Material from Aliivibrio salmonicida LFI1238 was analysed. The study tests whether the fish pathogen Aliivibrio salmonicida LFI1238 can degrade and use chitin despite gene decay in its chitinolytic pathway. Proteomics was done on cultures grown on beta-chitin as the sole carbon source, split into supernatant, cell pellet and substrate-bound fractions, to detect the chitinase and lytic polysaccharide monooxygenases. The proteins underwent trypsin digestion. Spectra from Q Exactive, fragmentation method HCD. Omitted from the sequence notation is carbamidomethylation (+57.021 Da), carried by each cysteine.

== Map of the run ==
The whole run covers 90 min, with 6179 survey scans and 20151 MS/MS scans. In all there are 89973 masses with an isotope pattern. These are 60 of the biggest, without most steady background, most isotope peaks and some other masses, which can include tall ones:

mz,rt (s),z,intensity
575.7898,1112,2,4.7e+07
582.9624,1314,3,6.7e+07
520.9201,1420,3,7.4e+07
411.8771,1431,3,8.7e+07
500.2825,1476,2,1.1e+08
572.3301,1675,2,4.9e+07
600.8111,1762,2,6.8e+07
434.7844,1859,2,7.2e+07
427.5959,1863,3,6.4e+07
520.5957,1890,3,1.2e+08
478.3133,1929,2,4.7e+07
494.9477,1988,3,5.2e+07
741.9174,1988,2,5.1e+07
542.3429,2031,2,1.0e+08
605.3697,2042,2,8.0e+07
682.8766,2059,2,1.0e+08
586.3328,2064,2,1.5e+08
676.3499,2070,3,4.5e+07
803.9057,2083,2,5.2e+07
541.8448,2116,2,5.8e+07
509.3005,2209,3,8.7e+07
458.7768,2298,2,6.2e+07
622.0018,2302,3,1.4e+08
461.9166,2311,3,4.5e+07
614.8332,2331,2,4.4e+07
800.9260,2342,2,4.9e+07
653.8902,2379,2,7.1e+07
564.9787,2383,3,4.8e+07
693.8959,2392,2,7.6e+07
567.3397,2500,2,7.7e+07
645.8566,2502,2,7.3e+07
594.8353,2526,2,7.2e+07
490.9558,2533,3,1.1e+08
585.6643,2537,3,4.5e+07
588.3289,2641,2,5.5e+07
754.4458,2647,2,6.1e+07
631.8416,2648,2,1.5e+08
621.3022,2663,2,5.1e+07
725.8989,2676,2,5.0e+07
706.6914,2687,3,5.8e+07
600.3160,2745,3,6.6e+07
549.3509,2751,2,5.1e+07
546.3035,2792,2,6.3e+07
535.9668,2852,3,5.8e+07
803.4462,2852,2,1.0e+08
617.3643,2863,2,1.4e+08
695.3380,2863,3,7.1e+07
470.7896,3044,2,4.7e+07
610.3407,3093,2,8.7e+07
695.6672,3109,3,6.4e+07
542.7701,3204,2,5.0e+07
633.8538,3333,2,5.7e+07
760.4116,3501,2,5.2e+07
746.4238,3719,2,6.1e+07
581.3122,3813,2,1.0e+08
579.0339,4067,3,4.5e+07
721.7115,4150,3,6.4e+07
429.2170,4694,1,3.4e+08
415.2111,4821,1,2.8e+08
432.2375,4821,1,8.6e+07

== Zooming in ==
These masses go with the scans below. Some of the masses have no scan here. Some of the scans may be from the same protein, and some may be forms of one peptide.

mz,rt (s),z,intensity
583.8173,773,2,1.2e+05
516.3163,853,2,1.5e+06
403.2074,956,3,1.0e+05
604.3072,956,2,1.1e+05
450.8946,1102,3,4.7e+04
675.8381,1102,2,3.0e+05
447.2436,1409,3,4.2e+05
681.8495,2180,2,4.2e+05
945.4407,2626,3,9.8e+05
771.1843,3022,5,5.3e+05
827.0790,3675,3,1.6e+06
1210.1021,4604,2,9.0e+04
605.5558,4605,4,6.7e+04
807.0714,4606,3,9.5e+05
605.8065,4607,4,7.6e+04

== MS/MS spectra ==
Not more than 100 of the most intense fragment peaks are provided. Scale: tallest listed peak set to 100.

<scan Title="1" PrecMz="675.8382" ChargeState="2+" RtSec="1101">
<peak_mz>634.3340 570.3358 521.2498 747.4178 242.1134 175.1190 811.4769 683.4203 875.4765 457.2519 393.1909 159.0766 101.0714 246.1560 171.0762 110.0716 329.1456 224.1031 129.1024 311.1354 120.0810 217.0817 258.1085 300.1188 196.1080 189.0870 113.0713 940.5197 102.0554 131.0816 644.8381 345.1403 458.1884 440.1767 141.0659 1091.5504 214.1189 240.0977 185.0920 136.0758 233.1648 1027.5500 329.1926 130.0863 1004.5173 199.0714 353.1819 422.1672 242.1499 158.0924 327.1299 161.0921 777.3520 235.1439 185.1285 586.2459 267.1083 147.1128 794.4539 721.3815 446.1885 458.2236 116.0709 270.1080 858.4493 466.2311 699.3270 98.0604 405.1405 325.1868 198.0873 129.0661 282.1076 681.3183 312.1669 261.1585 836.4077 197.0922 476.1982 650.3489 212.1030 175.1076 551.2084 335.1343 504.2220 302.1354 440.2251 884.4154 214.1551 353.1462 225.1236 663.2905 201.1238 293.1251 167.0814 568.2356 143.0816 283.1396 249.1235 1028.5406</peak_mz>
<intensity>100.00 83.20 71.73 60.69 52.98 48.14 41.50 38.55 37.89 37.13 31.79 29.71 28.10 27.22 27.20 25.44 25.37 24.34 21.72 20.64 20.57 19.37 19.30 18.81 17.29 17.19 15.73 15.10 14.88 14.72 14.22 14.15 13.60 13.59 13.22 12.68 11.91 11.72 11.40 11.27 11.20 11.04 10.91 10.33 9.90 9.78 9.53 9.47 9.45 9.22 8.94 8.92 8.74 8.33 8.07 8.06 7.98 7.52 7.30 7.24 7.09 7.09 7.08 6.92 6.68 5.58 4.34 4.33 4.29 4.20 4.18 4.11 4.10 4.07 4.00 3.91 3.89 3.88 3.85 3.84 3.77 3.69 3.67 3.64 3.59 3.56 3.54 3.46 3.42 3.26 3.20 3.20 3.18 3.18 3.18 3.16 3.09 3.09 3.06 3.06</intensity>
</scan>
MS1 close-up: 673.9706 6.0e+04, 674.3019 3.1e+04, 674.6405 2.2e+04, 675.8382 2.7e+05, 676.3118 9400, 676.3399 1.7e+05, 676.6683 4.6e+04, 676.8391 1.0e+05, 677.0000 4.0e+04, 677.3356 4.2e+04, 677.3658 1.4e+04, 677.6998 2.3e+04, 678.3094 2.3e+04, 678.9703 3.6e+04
Peptide matches: {"GTTSEQIIQM[Oxidation]AR": 0.99}
Identified fragments: 175.1190 y1, 246.1560 y2, 393.1909 y3, 521.2498 y4, 634.3340 y5, 747.4178 y6, 875.4765 y7, 1004.5173 y8, 1091.5504 y9, 159.0766 b2, 476.1982 b5, 158.0924 y1-NH3, 329.1926 y3-CH4SO, 457.2519 y4-CH4SO, 504.2220 y4-NH3, 570.3358 y5-CH4SO, 683.4203 y6-CH4SO, 811.4769 y7-CH4SO, 858.4493 y7-NH3, 940.5197 y8-CH4SO, 1027.5500 y9-CH4SO, 141.0659 b2-H2O, 242.1134 b3-H2O, 329.1456 b4-H2O, 458.1884 b5-H2O, 586.2459 b6-H2O, 699.3270 b7-H2O, 131.0816 a2, 327.1299 int(SEQ-H2O), 345.1403 int(SEQ), 446.1885 int(TSEQ), 458.2236 int(SEQI), 101.0714 imm Q, 102.0554 imm E

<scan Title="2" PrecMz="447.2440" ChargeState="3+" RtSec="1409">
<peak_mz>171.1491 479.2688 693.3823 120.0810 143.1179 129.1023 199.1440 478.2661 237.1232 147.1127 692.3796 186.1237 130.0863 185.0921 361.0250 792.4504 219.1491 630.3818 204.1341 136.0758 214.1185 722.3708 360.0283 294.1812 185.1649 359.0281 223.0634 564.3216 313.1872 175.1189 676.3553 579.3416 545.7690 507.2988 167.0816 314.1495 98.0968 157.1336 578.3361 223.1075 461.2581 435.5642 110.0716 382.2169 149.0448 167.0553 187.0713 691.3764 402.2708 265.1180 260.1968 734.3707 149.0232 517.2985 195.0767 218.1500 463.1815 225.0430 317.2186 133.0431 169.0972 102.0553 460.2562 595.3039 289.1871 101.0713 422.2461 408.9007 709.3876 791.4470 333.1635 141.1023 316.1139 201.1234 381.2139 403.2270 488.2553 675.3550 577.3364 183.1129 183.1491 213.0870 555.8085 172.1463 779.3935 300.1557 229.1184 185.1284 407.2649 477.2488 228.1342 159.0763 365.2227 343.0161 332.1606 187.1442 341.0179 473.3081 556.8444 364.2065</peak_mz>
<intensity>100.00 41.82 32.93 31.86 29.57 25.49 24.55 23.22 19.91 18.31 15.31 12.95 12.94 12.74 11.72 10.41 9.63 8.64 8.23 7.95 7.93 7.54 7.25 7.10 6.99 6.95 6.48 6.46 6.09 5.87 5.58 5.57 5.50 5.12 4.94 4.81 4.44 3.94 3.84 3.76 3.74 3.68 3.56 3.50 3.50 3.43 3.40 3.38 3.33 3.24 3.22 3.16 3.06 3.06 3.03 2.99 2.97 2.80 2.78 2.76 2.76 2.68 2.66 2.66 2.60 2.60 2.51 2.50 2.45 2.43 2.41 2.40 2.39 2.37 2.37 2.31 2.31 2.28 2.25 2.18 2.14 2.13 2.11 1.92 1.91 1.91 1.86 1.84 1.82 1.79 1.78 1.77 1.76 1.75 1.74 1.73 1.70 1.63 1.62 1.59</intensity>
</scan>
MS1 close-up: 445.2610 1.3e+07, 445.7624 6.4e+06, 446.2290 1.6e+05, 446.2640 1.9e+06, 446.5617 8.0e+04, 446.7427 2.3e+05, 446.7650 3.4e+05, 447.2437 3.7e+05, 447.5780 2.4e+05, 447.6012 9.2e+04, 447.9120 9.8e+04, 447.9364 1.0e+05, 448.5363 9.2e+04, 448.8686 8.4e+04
Peptide matches: {"DPNGIRPLCLGK": 0.90}
Identified fragments: 147.1127 y1, 204.1341 y2, 317.2186 y3, 477.2488 y4, 422.2461 y7++, 507.2988 y9++, 564.3216 y10++, 408.9007 y11+++, 213.0870 b2, 129.1023 y1-H2O, 130.0863 y1-NH3, 186.1237 y2-H2O, 555.8085 y10-NH3++, 195.0767 b2-H2O, 185.0921 a2, 133.0431 imm C(cam)

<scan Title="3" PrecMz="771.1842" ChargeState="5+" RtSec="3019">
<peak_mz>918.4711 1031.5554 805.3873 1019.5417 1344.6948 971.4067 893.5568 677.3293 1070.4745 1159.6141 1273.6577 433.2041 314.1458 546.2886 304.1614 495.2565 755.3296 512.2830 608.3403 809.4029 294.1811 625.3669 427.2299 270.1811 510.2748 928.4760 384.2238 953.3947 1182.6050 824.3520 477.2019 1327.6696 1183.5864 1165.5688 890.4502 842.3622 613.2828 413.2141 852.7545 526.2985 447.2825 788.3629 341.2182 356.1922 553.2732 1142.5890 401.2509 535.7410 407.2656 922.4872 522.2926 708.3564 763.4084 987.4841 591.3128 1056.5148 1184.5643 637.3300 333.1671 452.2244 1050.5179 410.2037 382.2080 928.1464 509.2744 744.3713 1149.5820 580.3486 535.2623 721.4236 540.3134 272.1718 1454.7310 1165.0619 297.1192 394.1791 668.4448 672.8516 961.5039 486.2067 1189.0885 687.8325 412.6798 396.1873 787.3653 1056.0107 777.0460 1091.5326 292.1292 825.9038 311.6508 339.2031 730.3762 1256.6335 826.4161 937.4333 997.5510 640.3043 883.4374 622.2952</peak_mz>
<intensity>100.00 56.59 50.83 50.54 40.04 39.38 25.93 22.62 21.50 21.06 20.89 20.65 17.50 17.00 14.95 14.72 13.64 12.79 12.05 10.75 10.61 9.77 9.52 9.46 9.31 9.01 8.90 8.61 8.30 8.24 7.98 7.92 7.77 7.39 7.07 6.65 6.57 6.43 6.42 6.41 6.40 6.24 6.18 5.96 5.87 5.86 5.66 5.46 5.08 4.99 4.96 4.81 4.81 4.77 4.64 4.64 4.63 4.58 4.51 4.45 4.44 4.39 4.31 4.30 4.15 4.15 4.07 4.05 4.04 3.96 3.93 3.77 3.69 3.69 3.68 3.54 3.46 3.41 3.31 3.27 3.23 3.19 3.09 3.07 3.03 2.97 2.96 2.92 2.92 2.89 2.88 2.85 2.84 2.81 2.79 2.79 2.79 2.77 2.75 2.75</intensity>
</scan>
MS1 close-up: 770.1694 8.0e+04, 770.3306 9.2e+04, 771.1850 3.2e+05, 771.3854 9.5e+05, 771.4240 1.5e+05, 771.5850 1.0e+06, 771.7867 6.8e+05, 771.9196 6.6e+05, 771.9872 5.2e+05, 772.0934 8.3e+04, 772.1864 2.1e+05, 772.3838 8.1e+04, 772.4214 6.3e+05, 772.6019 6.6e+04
Peptide matches: {"HVNTTSDSEVLLNIFAHHLDSTTHYPLTADDIFK": 0.99}
Identified fragments: 294.1811 y2, 407.2656 y3, 522.2926 y4, 708.3564 y6, 809.4029 y7, 922.4872 y8, 1019.5417 y9, 510.2748 y9++, 1182.6050 y10, 987.4841 y17++, 1056.0107 y18++, 1091.5326 y19++, 1165.0619 y20++, 777.0460 y20+++, 852.7545 y22+++, 890.4502 y23+++, 928.1464 y24+++, 452.2244 b4, 553.2732 b5, 640.3043 b6, 755.3296 b7, 842.3622 b8, 971.4067 b9, 486.2067 b9++, 1070.4745 b10, 535.7410 b10++, 333.1671 b3-H2O, 535.2623 b5-H2O, 622.2952 b6-H2O, 311.6508 b6-H2O++, 824.3520 b8-H2O, 412.6798 b8-H2O++, 953.3947 b9-H2O, 477.2019 b9-H2O++, 341.2182 int(LLN), 613.2828 int(PLTADD), 928.4760 y24+++ 13C, 1056.5148 y18++ 13C, 1165.5688 y20++ 13C
Probably mixed in: VVANQIIQMLEER [z=2] - 270.1811 b3, 304.1614 y2, 384.2238 b4, 433.2041 y3, 512.2830 b5, 546.2886 y4, 625.3669 b6, 677.3293 y5, 805.3873 y6, 918.4711 y7, 997.5510 b9, 1031.5554 y8, 1159.6141 y9, 1273.6577 y10, 1344.6948 y11

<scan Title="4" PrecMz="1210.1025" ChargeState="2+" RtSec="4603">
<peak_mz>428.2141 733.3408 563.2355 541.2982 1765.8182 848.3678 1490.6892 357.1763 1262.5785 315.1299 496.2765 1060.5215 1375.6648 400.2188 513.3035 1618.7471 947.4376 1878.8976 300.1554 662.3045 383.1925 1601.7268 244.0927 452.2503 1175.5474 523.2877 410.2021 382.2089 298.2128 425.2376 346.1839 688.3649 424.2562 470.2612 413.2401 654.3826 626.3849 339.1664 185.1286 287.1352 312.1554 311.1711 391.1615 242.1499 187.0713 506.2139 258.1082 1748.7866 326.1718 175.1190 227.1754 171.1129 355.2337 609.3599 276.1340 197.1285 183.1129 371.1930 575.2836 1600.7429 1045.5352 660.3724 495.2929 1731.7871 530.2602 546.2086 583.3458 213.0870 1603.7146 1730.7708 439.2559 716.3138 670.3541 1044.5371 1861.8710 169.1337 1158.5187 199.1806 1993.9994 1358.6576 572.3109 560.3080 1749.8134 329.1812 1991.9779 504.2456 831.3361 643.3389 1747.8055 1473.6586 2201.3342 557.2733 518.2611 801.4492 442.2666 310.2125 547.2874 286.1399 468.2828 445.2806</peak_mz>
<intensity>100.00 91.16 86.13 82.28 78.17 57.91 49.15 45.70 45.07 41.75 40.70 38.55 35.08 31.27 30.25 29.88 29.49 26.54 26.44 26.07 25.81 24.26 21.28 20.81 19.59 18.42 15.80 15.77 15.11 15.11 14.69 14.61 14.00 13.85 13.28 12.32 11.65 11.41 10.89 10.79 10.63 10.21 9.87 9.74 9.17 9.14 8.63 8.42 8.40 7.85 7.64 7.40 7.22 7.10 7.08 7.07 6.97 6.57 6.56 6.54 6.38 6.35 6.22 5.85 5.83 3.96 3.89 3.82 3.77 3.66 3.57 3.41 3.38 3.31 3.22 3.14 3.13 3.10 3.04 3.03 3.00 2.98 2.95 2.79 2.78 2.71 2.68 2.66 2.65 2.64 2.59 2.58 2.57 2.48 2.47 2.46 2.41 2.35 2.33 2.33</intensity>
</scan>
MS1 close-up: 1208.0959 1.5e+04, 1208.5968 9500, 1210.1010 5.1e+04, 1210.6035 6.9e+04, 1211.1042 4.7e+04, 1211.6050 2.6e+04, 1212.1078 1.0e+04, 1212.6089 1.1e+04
Peptide matches: {"IGADALIFQDLSDLVDAVGCGNR": 0.99}
Identified fragments: 175.1190 y1, 346.1839 y3, 506.2139 y4, 563.2355 y5, 662.3045 y6, 733.3408 y7, 848.3678 y8, 947.4376 y9, 1060.5215 y10, 1175.5474 y11, 1262.5785 y12, 1375.6648 y13, 1490.6892 y14, 1618.7471 y15, 1765.8182 y16, 1878.8976 y17, 1991.9779 y18, 171.1129 b2, 242.1499 b3, 357.1763 b4, 428.2141 b5, 541.2982 b6, 654.3826 b7, 801.4492 b8, 1044.5371 b10, 546.2086 y5-NH3, 716.3138 y7-NH3, 831.3361 y8-NH3, 1158.5187 y11-NH3, 1473.6586 y14-NH3, 1600.7429 y15-H2O, 1601.7268 y15-NH3, 1747.8055 y16-H2O, 1748.7866 y16-NH3, 1861.8710 y17-NH3, 339.1664 b4-H2O, 410.2021 b5-H2O, 523.2877 b6-H2O, 329.1812 a4, 400.2188 a5, 513.3035 a6, 626.3849 a7, 185.1286 int(AL), 187.0713 int(AD), 199.1806 int(LI-CO), 227.1754 int(LI), 244.0927 int(QD), 258.1082 int(ADA), 276.1340 int(FQ), 286.1399 int(VDA), 298.2128 int(ALI), 300.1554 int(DAL), 315.1299 int(GADA), 371.1930 int(ADAL), 391.1615 int(FQD), 413.2401 int(DALI), 445.2806 int(ALIF), 504.2456 int(IFQD)

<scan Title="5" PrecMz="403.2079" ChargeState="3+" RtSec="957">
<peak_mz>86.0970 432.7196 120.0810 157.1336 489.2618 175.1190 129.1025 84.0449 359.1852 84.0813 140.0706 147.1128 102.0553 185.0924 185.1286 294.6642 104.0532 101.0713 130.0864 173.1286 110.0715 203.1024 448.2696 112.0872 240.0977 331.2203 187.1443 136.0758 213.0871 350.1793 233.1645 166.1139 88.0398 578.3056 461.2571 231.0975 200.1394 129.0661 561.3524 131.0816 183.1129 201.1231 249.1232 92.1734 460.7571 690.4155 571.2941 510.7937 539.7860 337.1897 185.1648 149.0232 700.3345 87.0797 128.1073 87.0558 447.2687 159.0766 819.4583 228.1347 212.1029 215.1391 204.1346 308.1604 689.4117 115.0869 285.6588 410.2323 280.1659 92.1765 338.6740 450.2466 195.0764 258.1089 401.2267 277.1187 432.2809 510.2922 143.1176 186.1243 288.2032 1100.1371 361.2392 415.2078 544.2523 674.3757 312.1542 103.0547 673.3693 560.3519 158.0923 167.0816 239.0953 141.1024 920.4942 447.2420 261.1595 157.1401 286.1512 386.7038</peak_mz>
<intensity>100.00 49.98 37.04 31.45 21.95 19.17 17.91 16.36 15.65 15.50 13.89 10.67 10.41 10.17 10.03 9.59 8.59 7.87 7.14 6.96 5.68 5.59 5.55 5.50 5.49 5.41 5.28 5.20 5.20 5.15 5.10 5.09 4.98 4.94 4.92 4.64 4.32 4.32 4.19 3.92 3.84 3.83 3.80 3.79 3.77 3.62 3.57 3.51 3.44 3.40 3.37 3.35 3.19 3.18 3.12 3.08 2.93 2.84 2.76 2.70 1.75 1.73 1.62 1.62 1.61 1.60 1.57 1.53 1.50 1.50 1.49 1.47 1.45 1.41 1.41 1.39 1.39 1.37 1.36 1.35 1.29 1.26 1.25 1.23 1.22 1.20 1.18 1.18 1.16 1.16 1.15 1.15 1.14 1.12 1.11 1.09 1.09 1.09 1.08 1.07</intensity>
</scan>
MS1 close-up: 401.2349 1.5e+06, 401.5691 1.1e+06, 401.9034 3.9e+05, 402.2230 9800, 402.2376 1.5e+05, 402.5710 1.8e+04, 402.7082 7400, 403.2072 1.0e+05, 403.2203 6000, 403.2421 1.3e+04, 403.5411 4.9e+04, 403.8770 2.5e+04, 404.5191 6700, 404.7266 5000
Peptide matches: {"ETLFEQERR": 0.99}
Identified fragments: 175.1190 y1, 331.2203 y2, 166.1139 y2++, 294.6642 y4++, 359.1852 y5++, 432.7196 y6++, 489.2618 y7++, 539.7860 y8++, 231.0975 b2, 158.0923 y1-NH3, 571.2941 y4-NH3, 285.6588 y4-H2O++, 286.1512 y4-NH3++, 700.3345 y5-NH3, 350.1793 y5-H2O++, 213.0871 b2-H2O, 102.0553 a1, 203.1024 a2, 187.1443 int(TL-CO), 215.1391 int(TL), 233.1645 int(LF-CO), 240.0977 int(EQ-H2O), 249.1232 int(FE-CO), 258.1089 int(EQ), 261.1595 int(LF), 277.1187 int(FE), 84.0449 imm E-H2O, 86.0970 imm L/I, 101.0713 imm Q, 112.0872 imm R-NH3, 120.0810 imm F

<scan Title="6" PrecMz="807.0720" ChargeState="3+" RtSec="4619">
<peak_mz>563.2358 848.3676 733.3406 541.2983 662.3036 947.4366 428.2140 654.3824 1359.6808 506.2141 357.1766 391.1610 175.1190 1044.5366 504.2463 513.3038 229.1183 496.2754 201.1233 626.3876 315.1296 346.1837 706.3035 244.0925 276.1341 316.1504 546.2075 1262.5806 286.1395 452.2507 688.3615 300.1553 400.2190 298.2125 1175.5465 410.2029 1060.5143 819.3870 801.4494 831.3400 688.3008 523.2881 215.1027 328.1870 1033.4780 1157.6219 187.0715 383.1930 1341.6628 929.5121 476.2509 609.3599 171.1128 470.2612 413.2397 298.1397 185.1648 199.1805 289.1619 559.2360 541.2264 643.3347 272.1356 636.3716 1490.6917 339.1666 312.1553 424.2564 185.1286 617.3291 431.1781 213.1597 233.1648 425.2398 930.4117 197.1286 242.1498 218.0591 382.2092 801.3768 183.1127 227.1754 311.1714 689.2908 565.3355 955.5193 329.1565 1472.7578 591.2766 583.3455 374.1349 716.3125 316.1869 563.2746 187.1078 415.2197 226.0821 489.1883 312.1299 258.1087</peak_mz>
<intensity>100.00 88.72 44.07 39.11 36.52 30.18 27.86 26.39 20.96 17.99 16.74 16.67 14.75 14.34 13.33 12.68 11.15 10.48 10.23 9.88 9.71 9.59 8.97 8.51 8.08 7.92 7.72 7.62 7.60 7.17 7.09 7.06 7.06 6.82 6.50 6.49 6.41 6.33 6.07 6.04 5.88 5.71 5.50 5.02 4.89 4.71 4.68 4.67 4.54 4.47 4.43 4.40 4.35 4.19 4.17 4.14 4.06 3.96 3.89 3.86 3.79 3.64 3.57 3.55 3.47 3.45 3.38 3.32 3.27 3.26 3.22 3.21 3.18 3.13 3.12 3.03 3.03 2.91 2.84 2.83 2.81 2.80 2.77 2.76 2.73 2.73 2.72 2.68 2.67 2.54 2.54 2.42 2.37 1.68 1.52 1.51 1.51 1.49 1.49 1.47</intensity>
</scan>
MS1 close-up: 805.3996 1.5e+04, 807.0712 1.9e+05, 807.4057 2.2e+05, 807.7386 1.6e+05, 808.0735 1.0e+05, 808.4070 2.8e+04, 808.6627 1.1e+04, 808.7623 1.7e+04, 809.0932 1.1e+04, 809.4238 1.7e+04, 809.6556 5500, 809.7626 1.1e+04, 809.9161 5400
Same neutral mass as scan 4, at another charge and at about the same time. Shared peaks include scan 4's y6, y7, y8, y9, y10, y11, y12 and y14.
Peptide matches: {"IGADALIFQDLSDLVDAVGCGNR": 0.99}
Identified fragments: 175.1190 y1, 289.1619 y2, 346.1837 y3, 506.2141 y4, 563.2358 y5, 662.3036 y6, 733.3406 y7, 848.3676 y8, 947.4366 y9, 1060.5143 y10, 1175.5465 y11, 1262.5806 y12, 1490.6917 y14, 171.1128 b2, 242.1498 b3, 357.1766 b4, 428.2140 b5, 541.2983 b6, 654.3824 b7, 801.4494 b8, 929.5121 b9, 1044.5366 b10, 1157.6219 b11, 1359.6808 b13, 1472.7578 b14, 272.1356 y2-NH3, 329.1565 y3-NH3, 489.1883 y4-NH3, 546.2075 y5-NH3, 716.3125 y7-NH3, 831.3400 y8-NH3, 930.4117 y9-NH3, 339.1666 b4-H2O, 410.2029 b5-H2O, 523.2881 b6-H2O, 636.3716 b7-H2O, 1341.6628 b13-H2O, 400.2190 a5, 513.3038 a6, 626.3876 a7, 183.1127 int(LS-H2O), 185.1286 int(AL), 185.1648 int(LV-CO), 187.0715 int(AD), 187.1078 int(VD-CO), 199.1805 int(LI-CO), 201.1233 int(LS), 213.1597 int(LV), 215.1027 int(VD), 218.0591 int(GC), 227.1754 int(LI), 229.1183 int(DL), 244.0925 int(QD), 258.1087 int(ADA), 276.1341 int(FQ), 286.1395 int(VDA), 298.1397 int(DLS-H2O), 298.2125 int(ALI), 300.1553 int(DAL), 315.1296 int(GADA), 316.1504 int(DLS), 328.1870 int(DLV), 391.1610 int(FQD), 413.2397 int(DALI), 415.2197 int(SDLV), 431.1781 int(DLSD), 504.2463 int(IFQD)

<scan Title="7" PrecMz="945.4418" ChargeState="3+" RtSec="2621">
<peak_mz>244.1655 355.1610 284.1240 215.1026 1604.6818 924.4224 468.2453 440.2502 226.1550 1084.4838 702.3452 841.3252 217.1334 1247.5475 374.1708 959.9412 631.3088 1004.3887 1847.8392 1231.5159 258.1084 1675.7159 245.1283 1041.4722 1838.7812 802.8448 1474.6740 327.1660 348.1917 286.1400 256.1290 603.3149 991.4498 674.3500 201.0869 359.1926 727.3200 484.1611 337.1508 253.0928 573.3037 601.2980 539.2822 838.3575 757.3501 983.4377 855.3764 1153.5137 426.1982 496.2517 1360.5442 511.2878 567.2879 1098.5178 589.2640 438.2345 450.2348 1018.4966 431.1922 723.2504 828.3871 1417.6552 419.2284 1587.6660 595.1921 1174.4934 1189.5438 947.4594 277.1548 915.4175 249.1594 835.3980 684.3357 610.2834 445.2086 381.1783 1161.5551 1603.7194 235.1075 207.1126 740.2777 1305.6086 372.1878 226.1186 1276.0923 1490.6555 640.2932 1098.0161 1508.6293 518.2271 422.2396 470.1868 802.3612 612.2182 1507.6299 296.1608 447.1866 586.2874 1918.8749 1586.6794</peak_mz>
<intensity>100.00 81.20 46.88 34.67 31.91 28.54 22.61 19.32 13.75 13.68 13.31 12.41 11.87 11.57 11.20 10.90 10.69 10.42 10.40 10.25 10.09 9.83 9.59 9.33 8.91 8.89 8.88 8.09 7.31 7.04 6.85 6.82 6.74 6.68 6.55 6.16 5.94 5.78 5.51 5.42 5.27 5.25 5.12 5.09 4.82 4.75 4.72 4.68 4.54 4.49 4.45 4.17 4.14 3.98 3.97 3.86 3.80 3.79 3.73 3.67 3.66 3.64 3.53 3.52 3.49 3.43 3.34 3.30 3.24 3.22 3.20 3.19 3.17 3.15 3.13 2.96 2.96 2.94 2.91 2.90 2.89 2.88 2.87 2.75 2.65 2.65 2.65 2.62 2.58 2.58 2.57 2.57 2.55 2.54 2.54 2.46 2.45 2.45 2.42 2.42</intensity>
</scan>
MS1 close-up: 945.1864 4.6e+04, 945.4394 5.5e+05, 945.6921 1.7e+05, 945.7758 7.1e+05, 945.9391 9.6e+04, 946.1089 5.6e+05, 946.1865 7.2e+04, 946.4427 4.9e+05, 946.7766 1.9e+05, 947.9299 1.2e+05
Peptide matches: {"DVAPGEAIYAPFEGGLYTQQCAHDPK": 0.99}
Identified fragments: 244.1655 y2, 359.1926 y3, 496.2517 y4, 567.2879 y5, 727.3200 y6, 855.3764 y7, 983.4377 y8, 1084.4838 y9, 1247.5475 y10, 1603.7194 y14, 802.3612 y14++, 1847.8392 y16, 924.4224 y16++, 1918.8749 y17, 959.9412 y17++, 1041.4722 y18++, 1098.0161 y19++, 215.1026 b2, 286.1400 b3, 640.2932 b7, 1417.6552 b14, 1474.6740 b15, 226.1550 y2-H2O, 355.1610 y6-H2O++, 838.3575 y7-NH3, 1586.6794 y14-NH3, 915.4175 y16-H2O++, 1189.5438 y21-NH3++, 201.0869 int(EA), 207.1126 int(YA-CO), 217.1334 int(PF-CO), 226.1186 int(APG), 235.1075 int(YA), 245.1283 int(PF), 249.1594 int(IY-CO), 253.0928 int(HD), 258.1084 int(GEA), 277.1548 int(IY), 284.1240 int(PGE), 348.1917 int(AIY), 374.1708 int(PFE), 419.2284 int(AIYA), 431.1922 int(PFEG), 445.2086 int(APFE), 468.2453 int(PGEAI), 484.1611 int(CAHD), 601.2980 int(PFEGGL), 631.3088 int(PGEAIY), 1098.5178 y19++ 13C

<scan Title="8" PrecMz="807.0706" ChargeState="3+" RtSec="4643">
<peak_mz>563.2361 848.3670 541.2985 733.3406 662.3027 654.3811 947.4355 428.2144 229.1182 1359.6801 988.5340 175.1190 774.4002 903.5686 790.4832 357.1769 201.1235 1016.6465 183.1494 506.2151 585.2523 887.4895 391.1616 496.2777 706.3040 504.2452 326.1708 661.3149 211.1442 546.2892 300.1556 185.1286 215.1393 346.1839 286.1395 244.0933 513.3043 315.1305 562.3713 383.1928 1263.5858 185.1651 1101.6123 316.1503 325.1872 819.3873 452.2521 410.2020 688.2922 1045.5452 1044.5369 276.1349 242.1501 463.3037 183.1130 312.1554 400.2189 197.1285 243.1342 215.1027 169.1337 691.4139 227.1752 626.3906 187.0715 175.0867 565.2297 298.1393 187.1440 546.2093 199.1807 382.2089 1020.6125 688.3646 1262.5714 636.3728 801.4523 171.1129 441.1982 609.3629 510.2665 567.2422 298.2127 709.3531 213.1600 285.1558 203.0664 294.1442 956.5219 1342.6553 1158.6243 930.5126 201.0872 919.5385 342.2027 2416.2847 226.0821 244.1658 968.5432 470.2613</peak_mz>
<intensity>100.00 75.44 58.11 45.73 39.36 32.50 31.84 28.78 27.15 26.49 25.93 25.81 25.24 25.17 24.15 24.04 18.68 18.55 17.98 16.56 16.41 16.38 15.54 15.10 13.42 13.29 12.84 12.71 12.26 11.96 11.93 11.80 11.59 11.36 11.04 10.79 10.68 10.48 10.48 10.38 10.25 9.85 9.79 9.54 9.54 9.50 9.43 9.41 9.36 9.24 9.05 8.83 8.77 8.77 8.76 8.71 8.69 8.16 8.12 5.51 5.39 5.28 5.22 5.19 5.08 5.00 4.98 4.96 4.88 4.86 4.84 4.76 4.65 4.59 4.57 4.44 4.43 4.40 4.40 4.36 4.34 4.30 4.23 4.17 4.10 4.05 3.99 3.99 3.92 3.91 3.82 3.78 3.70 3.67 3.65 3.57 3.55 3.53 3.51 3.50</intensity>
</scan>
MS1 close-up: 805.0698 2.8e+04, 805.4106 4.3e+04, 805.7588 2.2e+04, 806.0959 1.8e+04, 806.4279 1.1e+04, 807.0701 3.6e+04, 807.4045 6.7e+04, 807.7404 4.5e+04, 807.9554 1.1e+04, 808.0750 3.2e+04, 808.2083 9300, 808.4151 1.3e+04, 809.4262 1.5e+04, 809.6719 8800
Same neutral mass as scan 4, at another charge. Shared peaks include scan 4's y3, y4, y5, y6, y7, y8, y9 and y12.
Peptide matches: {"IGADALIFQDLSDLVDAVGCGNR": 0.99}
Identified fragments: 175.1190 y1, 346.1839 y3, 506.2151 y4, 563.2361 y5, 662.3027 y6, 733.3406 y7, 848.3670 y8, 947.4355 y9, 1262.5714 y12, 171.1129 b2, 242.1501 b3, 357.1769 b4, 428.2144 b5, 541.2985 b6, 654.3811 b7, 801.4523 b8, 1044.5369 b10, 1359.6801 b13, 546.2093 y5-NH3, 410.2020 b5-H2O, 636.3728 b7-H2O, 1342.6553 b13-NH3, 400.2189 a5, 513.3043 a6, 626.3906 a7, 183.1130 int(LS-H2O), 185.1286 int(AL), 185.1651 int(LV-CO), 187.0715 int(AD), 199.1807 int(LI-CO), 201.1235 int(LS), 203.0664 int(SD), 213.1600 int(LV), 215.1027 int(VD), 227.1752 int(LI), 229.1182 int(DL), 244.0933 int(QD), 276.1349 int(FQ), 286.1395 int(VDA), 298.1393 int(DLS-H2O), 298.2127 int(ALI), 300.1556 int(DAL), 315.1305 int(GADA), 316.1503 int(DLS), 391.1616 int(FQD), 504.2452 int(IFQD), 1045.5452 b10 13C

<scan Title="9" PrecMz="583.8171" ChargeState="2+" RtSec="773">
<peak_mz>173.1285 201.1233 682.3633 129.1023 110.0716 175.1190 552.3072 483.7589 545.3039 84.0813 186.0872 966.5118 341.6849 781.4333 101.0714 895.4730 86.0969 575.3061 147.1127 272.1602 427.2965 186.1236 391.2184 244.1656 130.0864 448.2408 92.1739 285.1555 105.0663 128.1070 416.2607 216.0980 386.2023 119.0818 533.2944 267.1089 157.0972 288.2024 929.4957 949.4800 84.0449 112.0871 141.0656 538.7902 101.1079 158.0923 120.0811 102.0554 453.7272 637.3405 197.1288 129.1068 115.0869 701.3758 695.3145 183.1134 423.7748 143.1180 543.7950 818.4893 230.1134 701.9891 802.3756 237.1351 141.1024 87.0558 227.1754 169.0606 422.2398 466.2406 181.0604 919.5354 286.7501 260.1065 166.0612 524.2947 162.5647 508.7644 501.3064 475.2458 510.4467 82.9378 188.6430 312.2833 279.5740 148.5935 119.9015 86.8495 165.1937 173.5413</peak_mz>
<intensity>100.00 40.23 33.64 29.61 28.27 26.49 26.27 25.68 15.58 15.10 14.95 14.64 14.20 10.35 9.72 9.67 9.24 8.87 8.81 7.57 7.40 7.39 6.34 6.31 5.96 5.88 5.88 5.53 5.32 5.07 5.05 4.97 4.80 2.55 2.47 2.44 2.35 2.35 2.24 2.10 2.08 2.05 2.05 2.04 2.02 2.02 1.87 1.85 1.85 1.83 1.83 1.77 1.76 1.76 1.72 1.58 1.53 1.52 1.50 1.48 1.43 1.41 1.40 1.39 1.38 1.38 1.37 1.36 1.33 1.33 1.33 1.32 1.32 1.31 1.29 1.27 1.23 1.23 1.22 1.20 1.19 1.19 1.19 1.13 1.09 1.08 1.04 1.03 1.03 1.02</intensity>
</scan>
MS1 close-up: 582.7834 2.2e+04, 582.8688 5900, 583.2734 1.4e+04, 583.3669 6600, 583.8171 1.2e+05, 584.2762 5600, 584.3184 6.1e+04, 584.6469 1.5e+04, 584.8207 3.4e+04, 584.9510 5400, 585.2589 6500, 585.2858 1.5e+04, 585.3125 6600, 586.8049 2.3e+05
Peptide matches: {"TVANVHEQIR": 0.99}
Identified fragments: 175.1190 y1, 288.2024 y2, 416.2607 y3, 545.3039 y4, 682.3633 y5, 341.6849 y5++, 781.4333 y6, 391.2184 y6++, 895.4730 y7, 448.2408 y7++, 966.5118 y8, 483.7589 y8++, 533.2944 y9++, 201.1233 b2, 272.1602 b3, 386.2023 b4, 158.0923 y1-NH3, 949.4800 y8-NH3, 475.2458 y8-NH3++, 183.1134 b2-H2O, 173.1285 a2, 244.1656 a3, 575.3061 prec-NH3++, 186.0872 int(AN), 237.1351 int(VH), 267.1089 int(HE), 285.1555 int(VAN), 84.0449 imm E-H2O, 86.0969 imm L/I, 87.0558 imm N, 101.0714 imm Q, 102.0554 imm E, 110.0716 imm H, 112.0871 imm R-NH3

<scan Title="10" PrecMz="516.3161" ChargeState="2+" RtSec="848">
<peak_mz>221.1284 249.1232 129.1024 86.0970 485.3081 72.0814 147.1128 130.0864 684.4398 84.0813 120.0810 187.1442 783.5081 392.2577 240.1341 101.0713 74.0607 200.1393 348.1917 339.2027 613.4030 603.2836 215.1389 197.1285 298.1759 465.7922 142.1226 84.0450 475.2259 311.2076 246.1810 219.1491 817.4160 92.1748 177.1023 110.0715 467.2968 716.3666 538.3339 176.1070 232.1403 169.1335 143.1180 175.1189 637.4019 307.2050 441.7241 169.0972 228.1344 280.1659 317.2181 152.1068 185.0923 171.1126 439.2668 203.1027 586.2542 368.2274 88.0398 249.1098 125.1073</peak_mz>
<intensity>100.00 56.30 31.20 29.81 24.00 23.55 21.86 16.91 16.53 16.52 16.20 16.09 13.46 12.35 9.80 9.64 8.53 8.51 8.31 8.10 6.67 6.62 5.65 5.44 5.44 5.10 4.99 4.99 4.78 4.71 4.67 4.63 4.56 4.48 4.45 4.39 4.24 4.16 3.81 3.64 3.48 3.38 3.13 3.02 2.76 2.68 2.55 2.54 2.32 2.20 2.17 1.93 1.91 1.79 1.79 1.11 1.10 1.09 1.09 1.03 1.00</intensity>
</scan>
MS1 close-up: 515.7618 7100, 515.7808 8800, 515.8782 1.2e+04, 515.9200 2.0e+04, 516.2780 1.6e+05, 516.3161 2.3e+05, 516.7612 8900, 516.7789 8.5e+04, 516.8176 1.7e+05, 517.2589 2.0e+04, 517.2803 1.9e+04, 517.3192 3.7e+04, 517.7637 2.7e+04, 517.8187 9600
Peptide matches: {"TFVAKPAAVK": 0.99}
Identified fragments: 147.1128 y1, 246.1810 y2, 317.2181 y3, 485.3081 y5, 613.4030 y6, 307.2050 y6++, 684.4398 y7, 783.5081 y8, 392.2577 y8++, 465.7922 y9++, 249.1232 b2, 348.1917 b3, 129.1024 y1-H2O, 130.0864 y1-NH3, 74.0607 a1, 221.1284 a2, 143.1180 int(VA-CO), 169.0972 int(PA), 171.1126 int(VA), 200.1393 int(AK), 240.1341 int(PAA), 339.2027 int(PAAV), 368.2274 int(AKPA), 72.0814 imm V, 84.0813 imm K-NH3, 120.0810 imm F
Probably mixed in: LTTLQNEGR [z=2] - 175.1189 y1, 215.1389 b2, 232.1403 y2, 475.2259 y4, 603.2836 y5, 716.3666 y6, 817.4160 y7

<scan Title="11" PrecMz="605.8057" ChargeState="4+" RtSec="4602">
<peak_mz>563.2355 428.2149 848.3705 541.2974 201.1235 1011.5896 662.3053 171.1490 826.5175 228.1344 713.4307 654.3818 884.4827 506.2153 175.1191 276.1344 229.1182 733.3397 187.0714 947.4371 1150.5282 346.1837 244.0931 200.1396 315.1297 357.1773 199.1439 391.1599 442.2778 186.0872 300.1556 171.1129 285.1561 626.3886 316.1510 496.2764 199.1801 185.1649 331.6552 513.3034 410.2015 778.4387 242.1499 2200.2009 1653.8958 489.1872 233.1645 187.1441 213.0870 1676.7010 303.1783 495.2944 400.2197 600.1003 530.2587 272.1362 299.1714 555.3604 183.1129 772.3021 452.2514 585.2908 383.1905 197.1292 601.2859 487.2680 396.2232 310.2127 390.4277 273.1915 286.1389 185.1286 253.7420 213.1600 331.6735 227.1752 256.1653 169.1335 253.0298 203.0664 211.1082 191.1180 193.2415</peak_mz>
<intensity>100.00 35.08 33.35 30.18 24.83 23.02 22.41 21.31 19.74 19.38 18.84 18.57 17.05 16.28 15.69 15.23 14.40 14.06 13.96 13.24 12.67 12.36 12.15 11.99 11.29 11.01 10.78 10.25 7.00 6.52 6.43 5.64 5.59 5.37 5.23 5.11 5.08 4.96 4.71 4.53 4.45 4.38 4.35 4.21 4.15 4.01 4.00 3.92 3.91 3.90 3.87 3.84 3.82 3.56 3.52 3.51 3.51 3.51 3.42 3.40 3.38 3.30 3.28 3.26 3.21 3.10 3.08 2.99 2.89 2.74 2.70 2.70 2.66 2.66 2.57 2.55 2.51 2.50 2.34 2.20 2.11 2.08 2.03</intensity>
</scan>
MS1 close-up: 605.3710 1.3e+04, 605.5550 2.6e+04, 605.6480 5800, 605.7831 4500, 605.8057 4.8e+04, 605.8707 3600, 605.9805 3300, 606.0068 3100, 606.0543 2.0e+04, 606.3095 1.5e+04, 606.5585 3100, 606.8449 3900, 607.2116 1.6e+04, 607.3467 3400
Peptide matches: {"IGADALIFQDLSDLVDAVGCGNR selected as M+1": 0.99}
Identified fragments: 175.1191 y1, 346.1837 y3, 506.2153 y4, 563.2355 y5, 662.3053 y6, 331.6552 y6++, 733.3397 y7, 848.3705 y8, 947.4371 y9, 171.1129 b2, 242.1499 b3, 357.1773 b4, 428.2149 b5, 541.2974 b6, 654.3818 b7, 272.1362 y2-NH3, 489.1872 y4-NH3, 410.2015 b5-H2O, 400.2197 a5, 513.3034 a6, 626.3886 a7, 183.1129 int(LS-H2O), 185.1286 int(AL), 185.1649 int(LV-CO), 187.0714 int(AD), 199.1801 int(LI-CO), 201.1235 int(LS), 203.0664 int(SD), 213.1600 int(LV), 227.1752 int(LI), 228.1344 int(AVG), 229.1182 int(DL), 244.0931 int(QD), 276.1344 int(FQ), 286.1389 int(VDA), 300.1556 int(DAL), 315.1297 int(GADA), 316.1510 int(DLS), 391.1599 int(FQD)

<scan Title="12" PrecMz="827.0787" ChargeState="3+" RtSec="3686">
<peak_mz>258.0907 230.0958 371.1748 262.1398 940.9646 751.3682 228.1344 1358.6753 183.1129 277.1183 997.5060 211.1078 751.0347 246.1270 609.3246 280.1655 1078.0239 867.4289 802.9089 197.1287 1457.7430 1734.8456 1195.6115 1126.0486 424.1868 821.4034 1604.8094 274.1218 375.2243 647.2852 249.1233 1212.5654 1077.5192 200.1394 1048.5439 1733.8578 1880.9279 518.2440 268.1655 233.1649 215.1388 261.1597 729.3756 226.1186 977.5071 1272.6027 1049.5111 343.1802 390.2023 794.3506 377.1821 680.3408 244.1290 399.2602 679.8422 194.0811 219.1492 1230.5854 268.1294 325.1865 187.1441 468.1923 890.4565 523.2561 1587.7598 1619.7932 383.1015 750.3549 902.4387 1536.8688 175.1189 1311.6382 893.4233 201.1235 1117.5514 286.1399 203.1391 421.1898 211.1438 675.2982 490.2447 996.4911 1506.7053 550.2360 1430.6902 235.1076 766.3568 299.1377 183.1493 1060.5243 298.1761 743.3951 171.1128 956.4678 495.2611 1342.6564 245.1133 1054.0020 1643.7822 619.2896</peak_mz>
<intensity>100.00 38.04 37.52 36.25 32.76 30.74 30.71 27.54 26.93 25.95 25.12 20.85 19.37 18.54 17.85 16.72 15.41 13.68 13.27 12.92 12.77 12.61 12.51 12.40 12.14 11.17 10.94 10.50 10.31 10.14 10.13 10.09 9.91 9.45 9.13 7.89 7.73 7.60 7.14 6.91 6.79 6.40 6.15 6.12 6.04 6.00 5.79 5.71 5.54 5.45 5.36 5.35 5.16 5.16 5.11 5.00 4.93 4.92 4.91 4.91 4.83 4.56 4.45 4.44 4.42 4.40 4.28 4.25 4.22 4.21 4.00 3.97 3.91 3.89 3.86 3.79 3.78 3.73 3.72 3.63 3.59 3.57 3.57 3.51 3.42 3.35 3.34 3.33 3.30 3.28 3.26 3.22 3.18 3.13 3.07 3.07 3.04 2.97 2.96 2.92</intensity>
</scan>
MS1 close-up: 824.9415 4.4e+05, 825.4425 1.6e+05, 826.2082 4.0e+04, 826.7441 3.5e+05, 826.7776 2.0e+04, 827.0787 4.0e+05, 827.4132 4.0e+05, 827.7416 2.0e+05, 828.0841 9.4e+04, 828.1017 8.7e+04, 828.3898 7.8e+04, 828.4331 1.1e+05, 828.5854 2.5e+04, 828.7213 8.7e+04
Peptide matches: {"LNPCIFEFVYFARPDSFIDK selected as M+1": 0.99}
Identified fragments: 262.1398 y2, 375.2243 y3, 609.3246 y5, 821.4034 y7, 977.5071 y8, 1048.5439 y9, 1195.6115 y10, 1358.6753 y11, 679.8422 y11++, 1457.7430 y12, 729.3756 y12++, 1604.8094 y13, 802.9089 y13++, 1733.8578 y14, 867.4289 y14++, 1880.9279 y15, 940.9646 y15++, 997.5060 y16++, 1077.5192 y17++, 1126.0486 y18++, 751.0347 y18+++, 228.1344 b2, 325.1865 b3, 1430.6902 b11, 244.1290 y2-H2O, 245.1133 y2-NH3, 211.1078 b2-NH3, 468.1923 b4-NH3, 200.1394 a2, 371.1748 int(PCI), 390.2023 int(IFE), 421.1898 int(CIF), 424.1868 int(FEF), 518.2440 int(PCIF), 523.2561 int(FEFV), 550.2360 int(CIFE), 647.2852 int(PCIFE), 675.2982 int(PDSFID), 794.3506 int(PCIFEF), 680.3408 y11++ 13C, 751.3682 y18+++ 13C, 1078.0239 y17++ 13C

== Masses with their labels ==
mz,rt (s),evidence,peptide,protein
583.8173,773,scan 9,TVANVHEQIR,purF
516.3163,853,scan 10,TFVAKPAAVK,rplM
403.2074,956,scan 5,ETLFEQERR,purF
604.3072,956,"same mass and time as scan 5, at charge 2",ETLFEQERR,purF
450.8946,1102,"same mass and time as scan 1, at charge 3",GTTSEQIIQM[Oxidation]AR,purF
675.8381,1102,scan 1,GTTSEQIIQM[Oxidation]AR,purF
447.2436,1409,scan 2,DPNGIRPLCLGK,purF
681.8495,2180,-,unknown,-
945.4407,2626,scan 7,DVAPGEAIYAPFEGGLYTQQCAHDPK,purF
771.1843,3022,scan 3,HVNTTSDSEVLLNIFAHHLDSTTHYPLTADDIFK,purF
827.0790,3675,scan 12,LNPCIFEFVYFARPDSFIDK selected as M+1,purF
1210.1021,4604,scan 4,IGADALIFQDLSDLVDAVGCGNR,purF
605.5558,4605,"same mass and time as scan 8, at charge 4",IGADALIFQDLSDLVDAVGCGNR,purF
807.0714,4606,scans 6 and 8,IGADALIFQDLSDLVDAVGCGNR,purF
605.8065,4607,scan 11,IGADALIFQDLSDLVDAVGCGNR selected as M+1,purF

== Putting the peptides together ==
- Scans 1, 2, 3, 4, 5, 6, 7, 8, 9, 11 and 12: 8 peptides of Amidophosphoribosyltransferase (purF, B6EIX1). These scans cover residues 112-164, 183-194, 222-267, 371-382 and 428-450 of its 504 residues.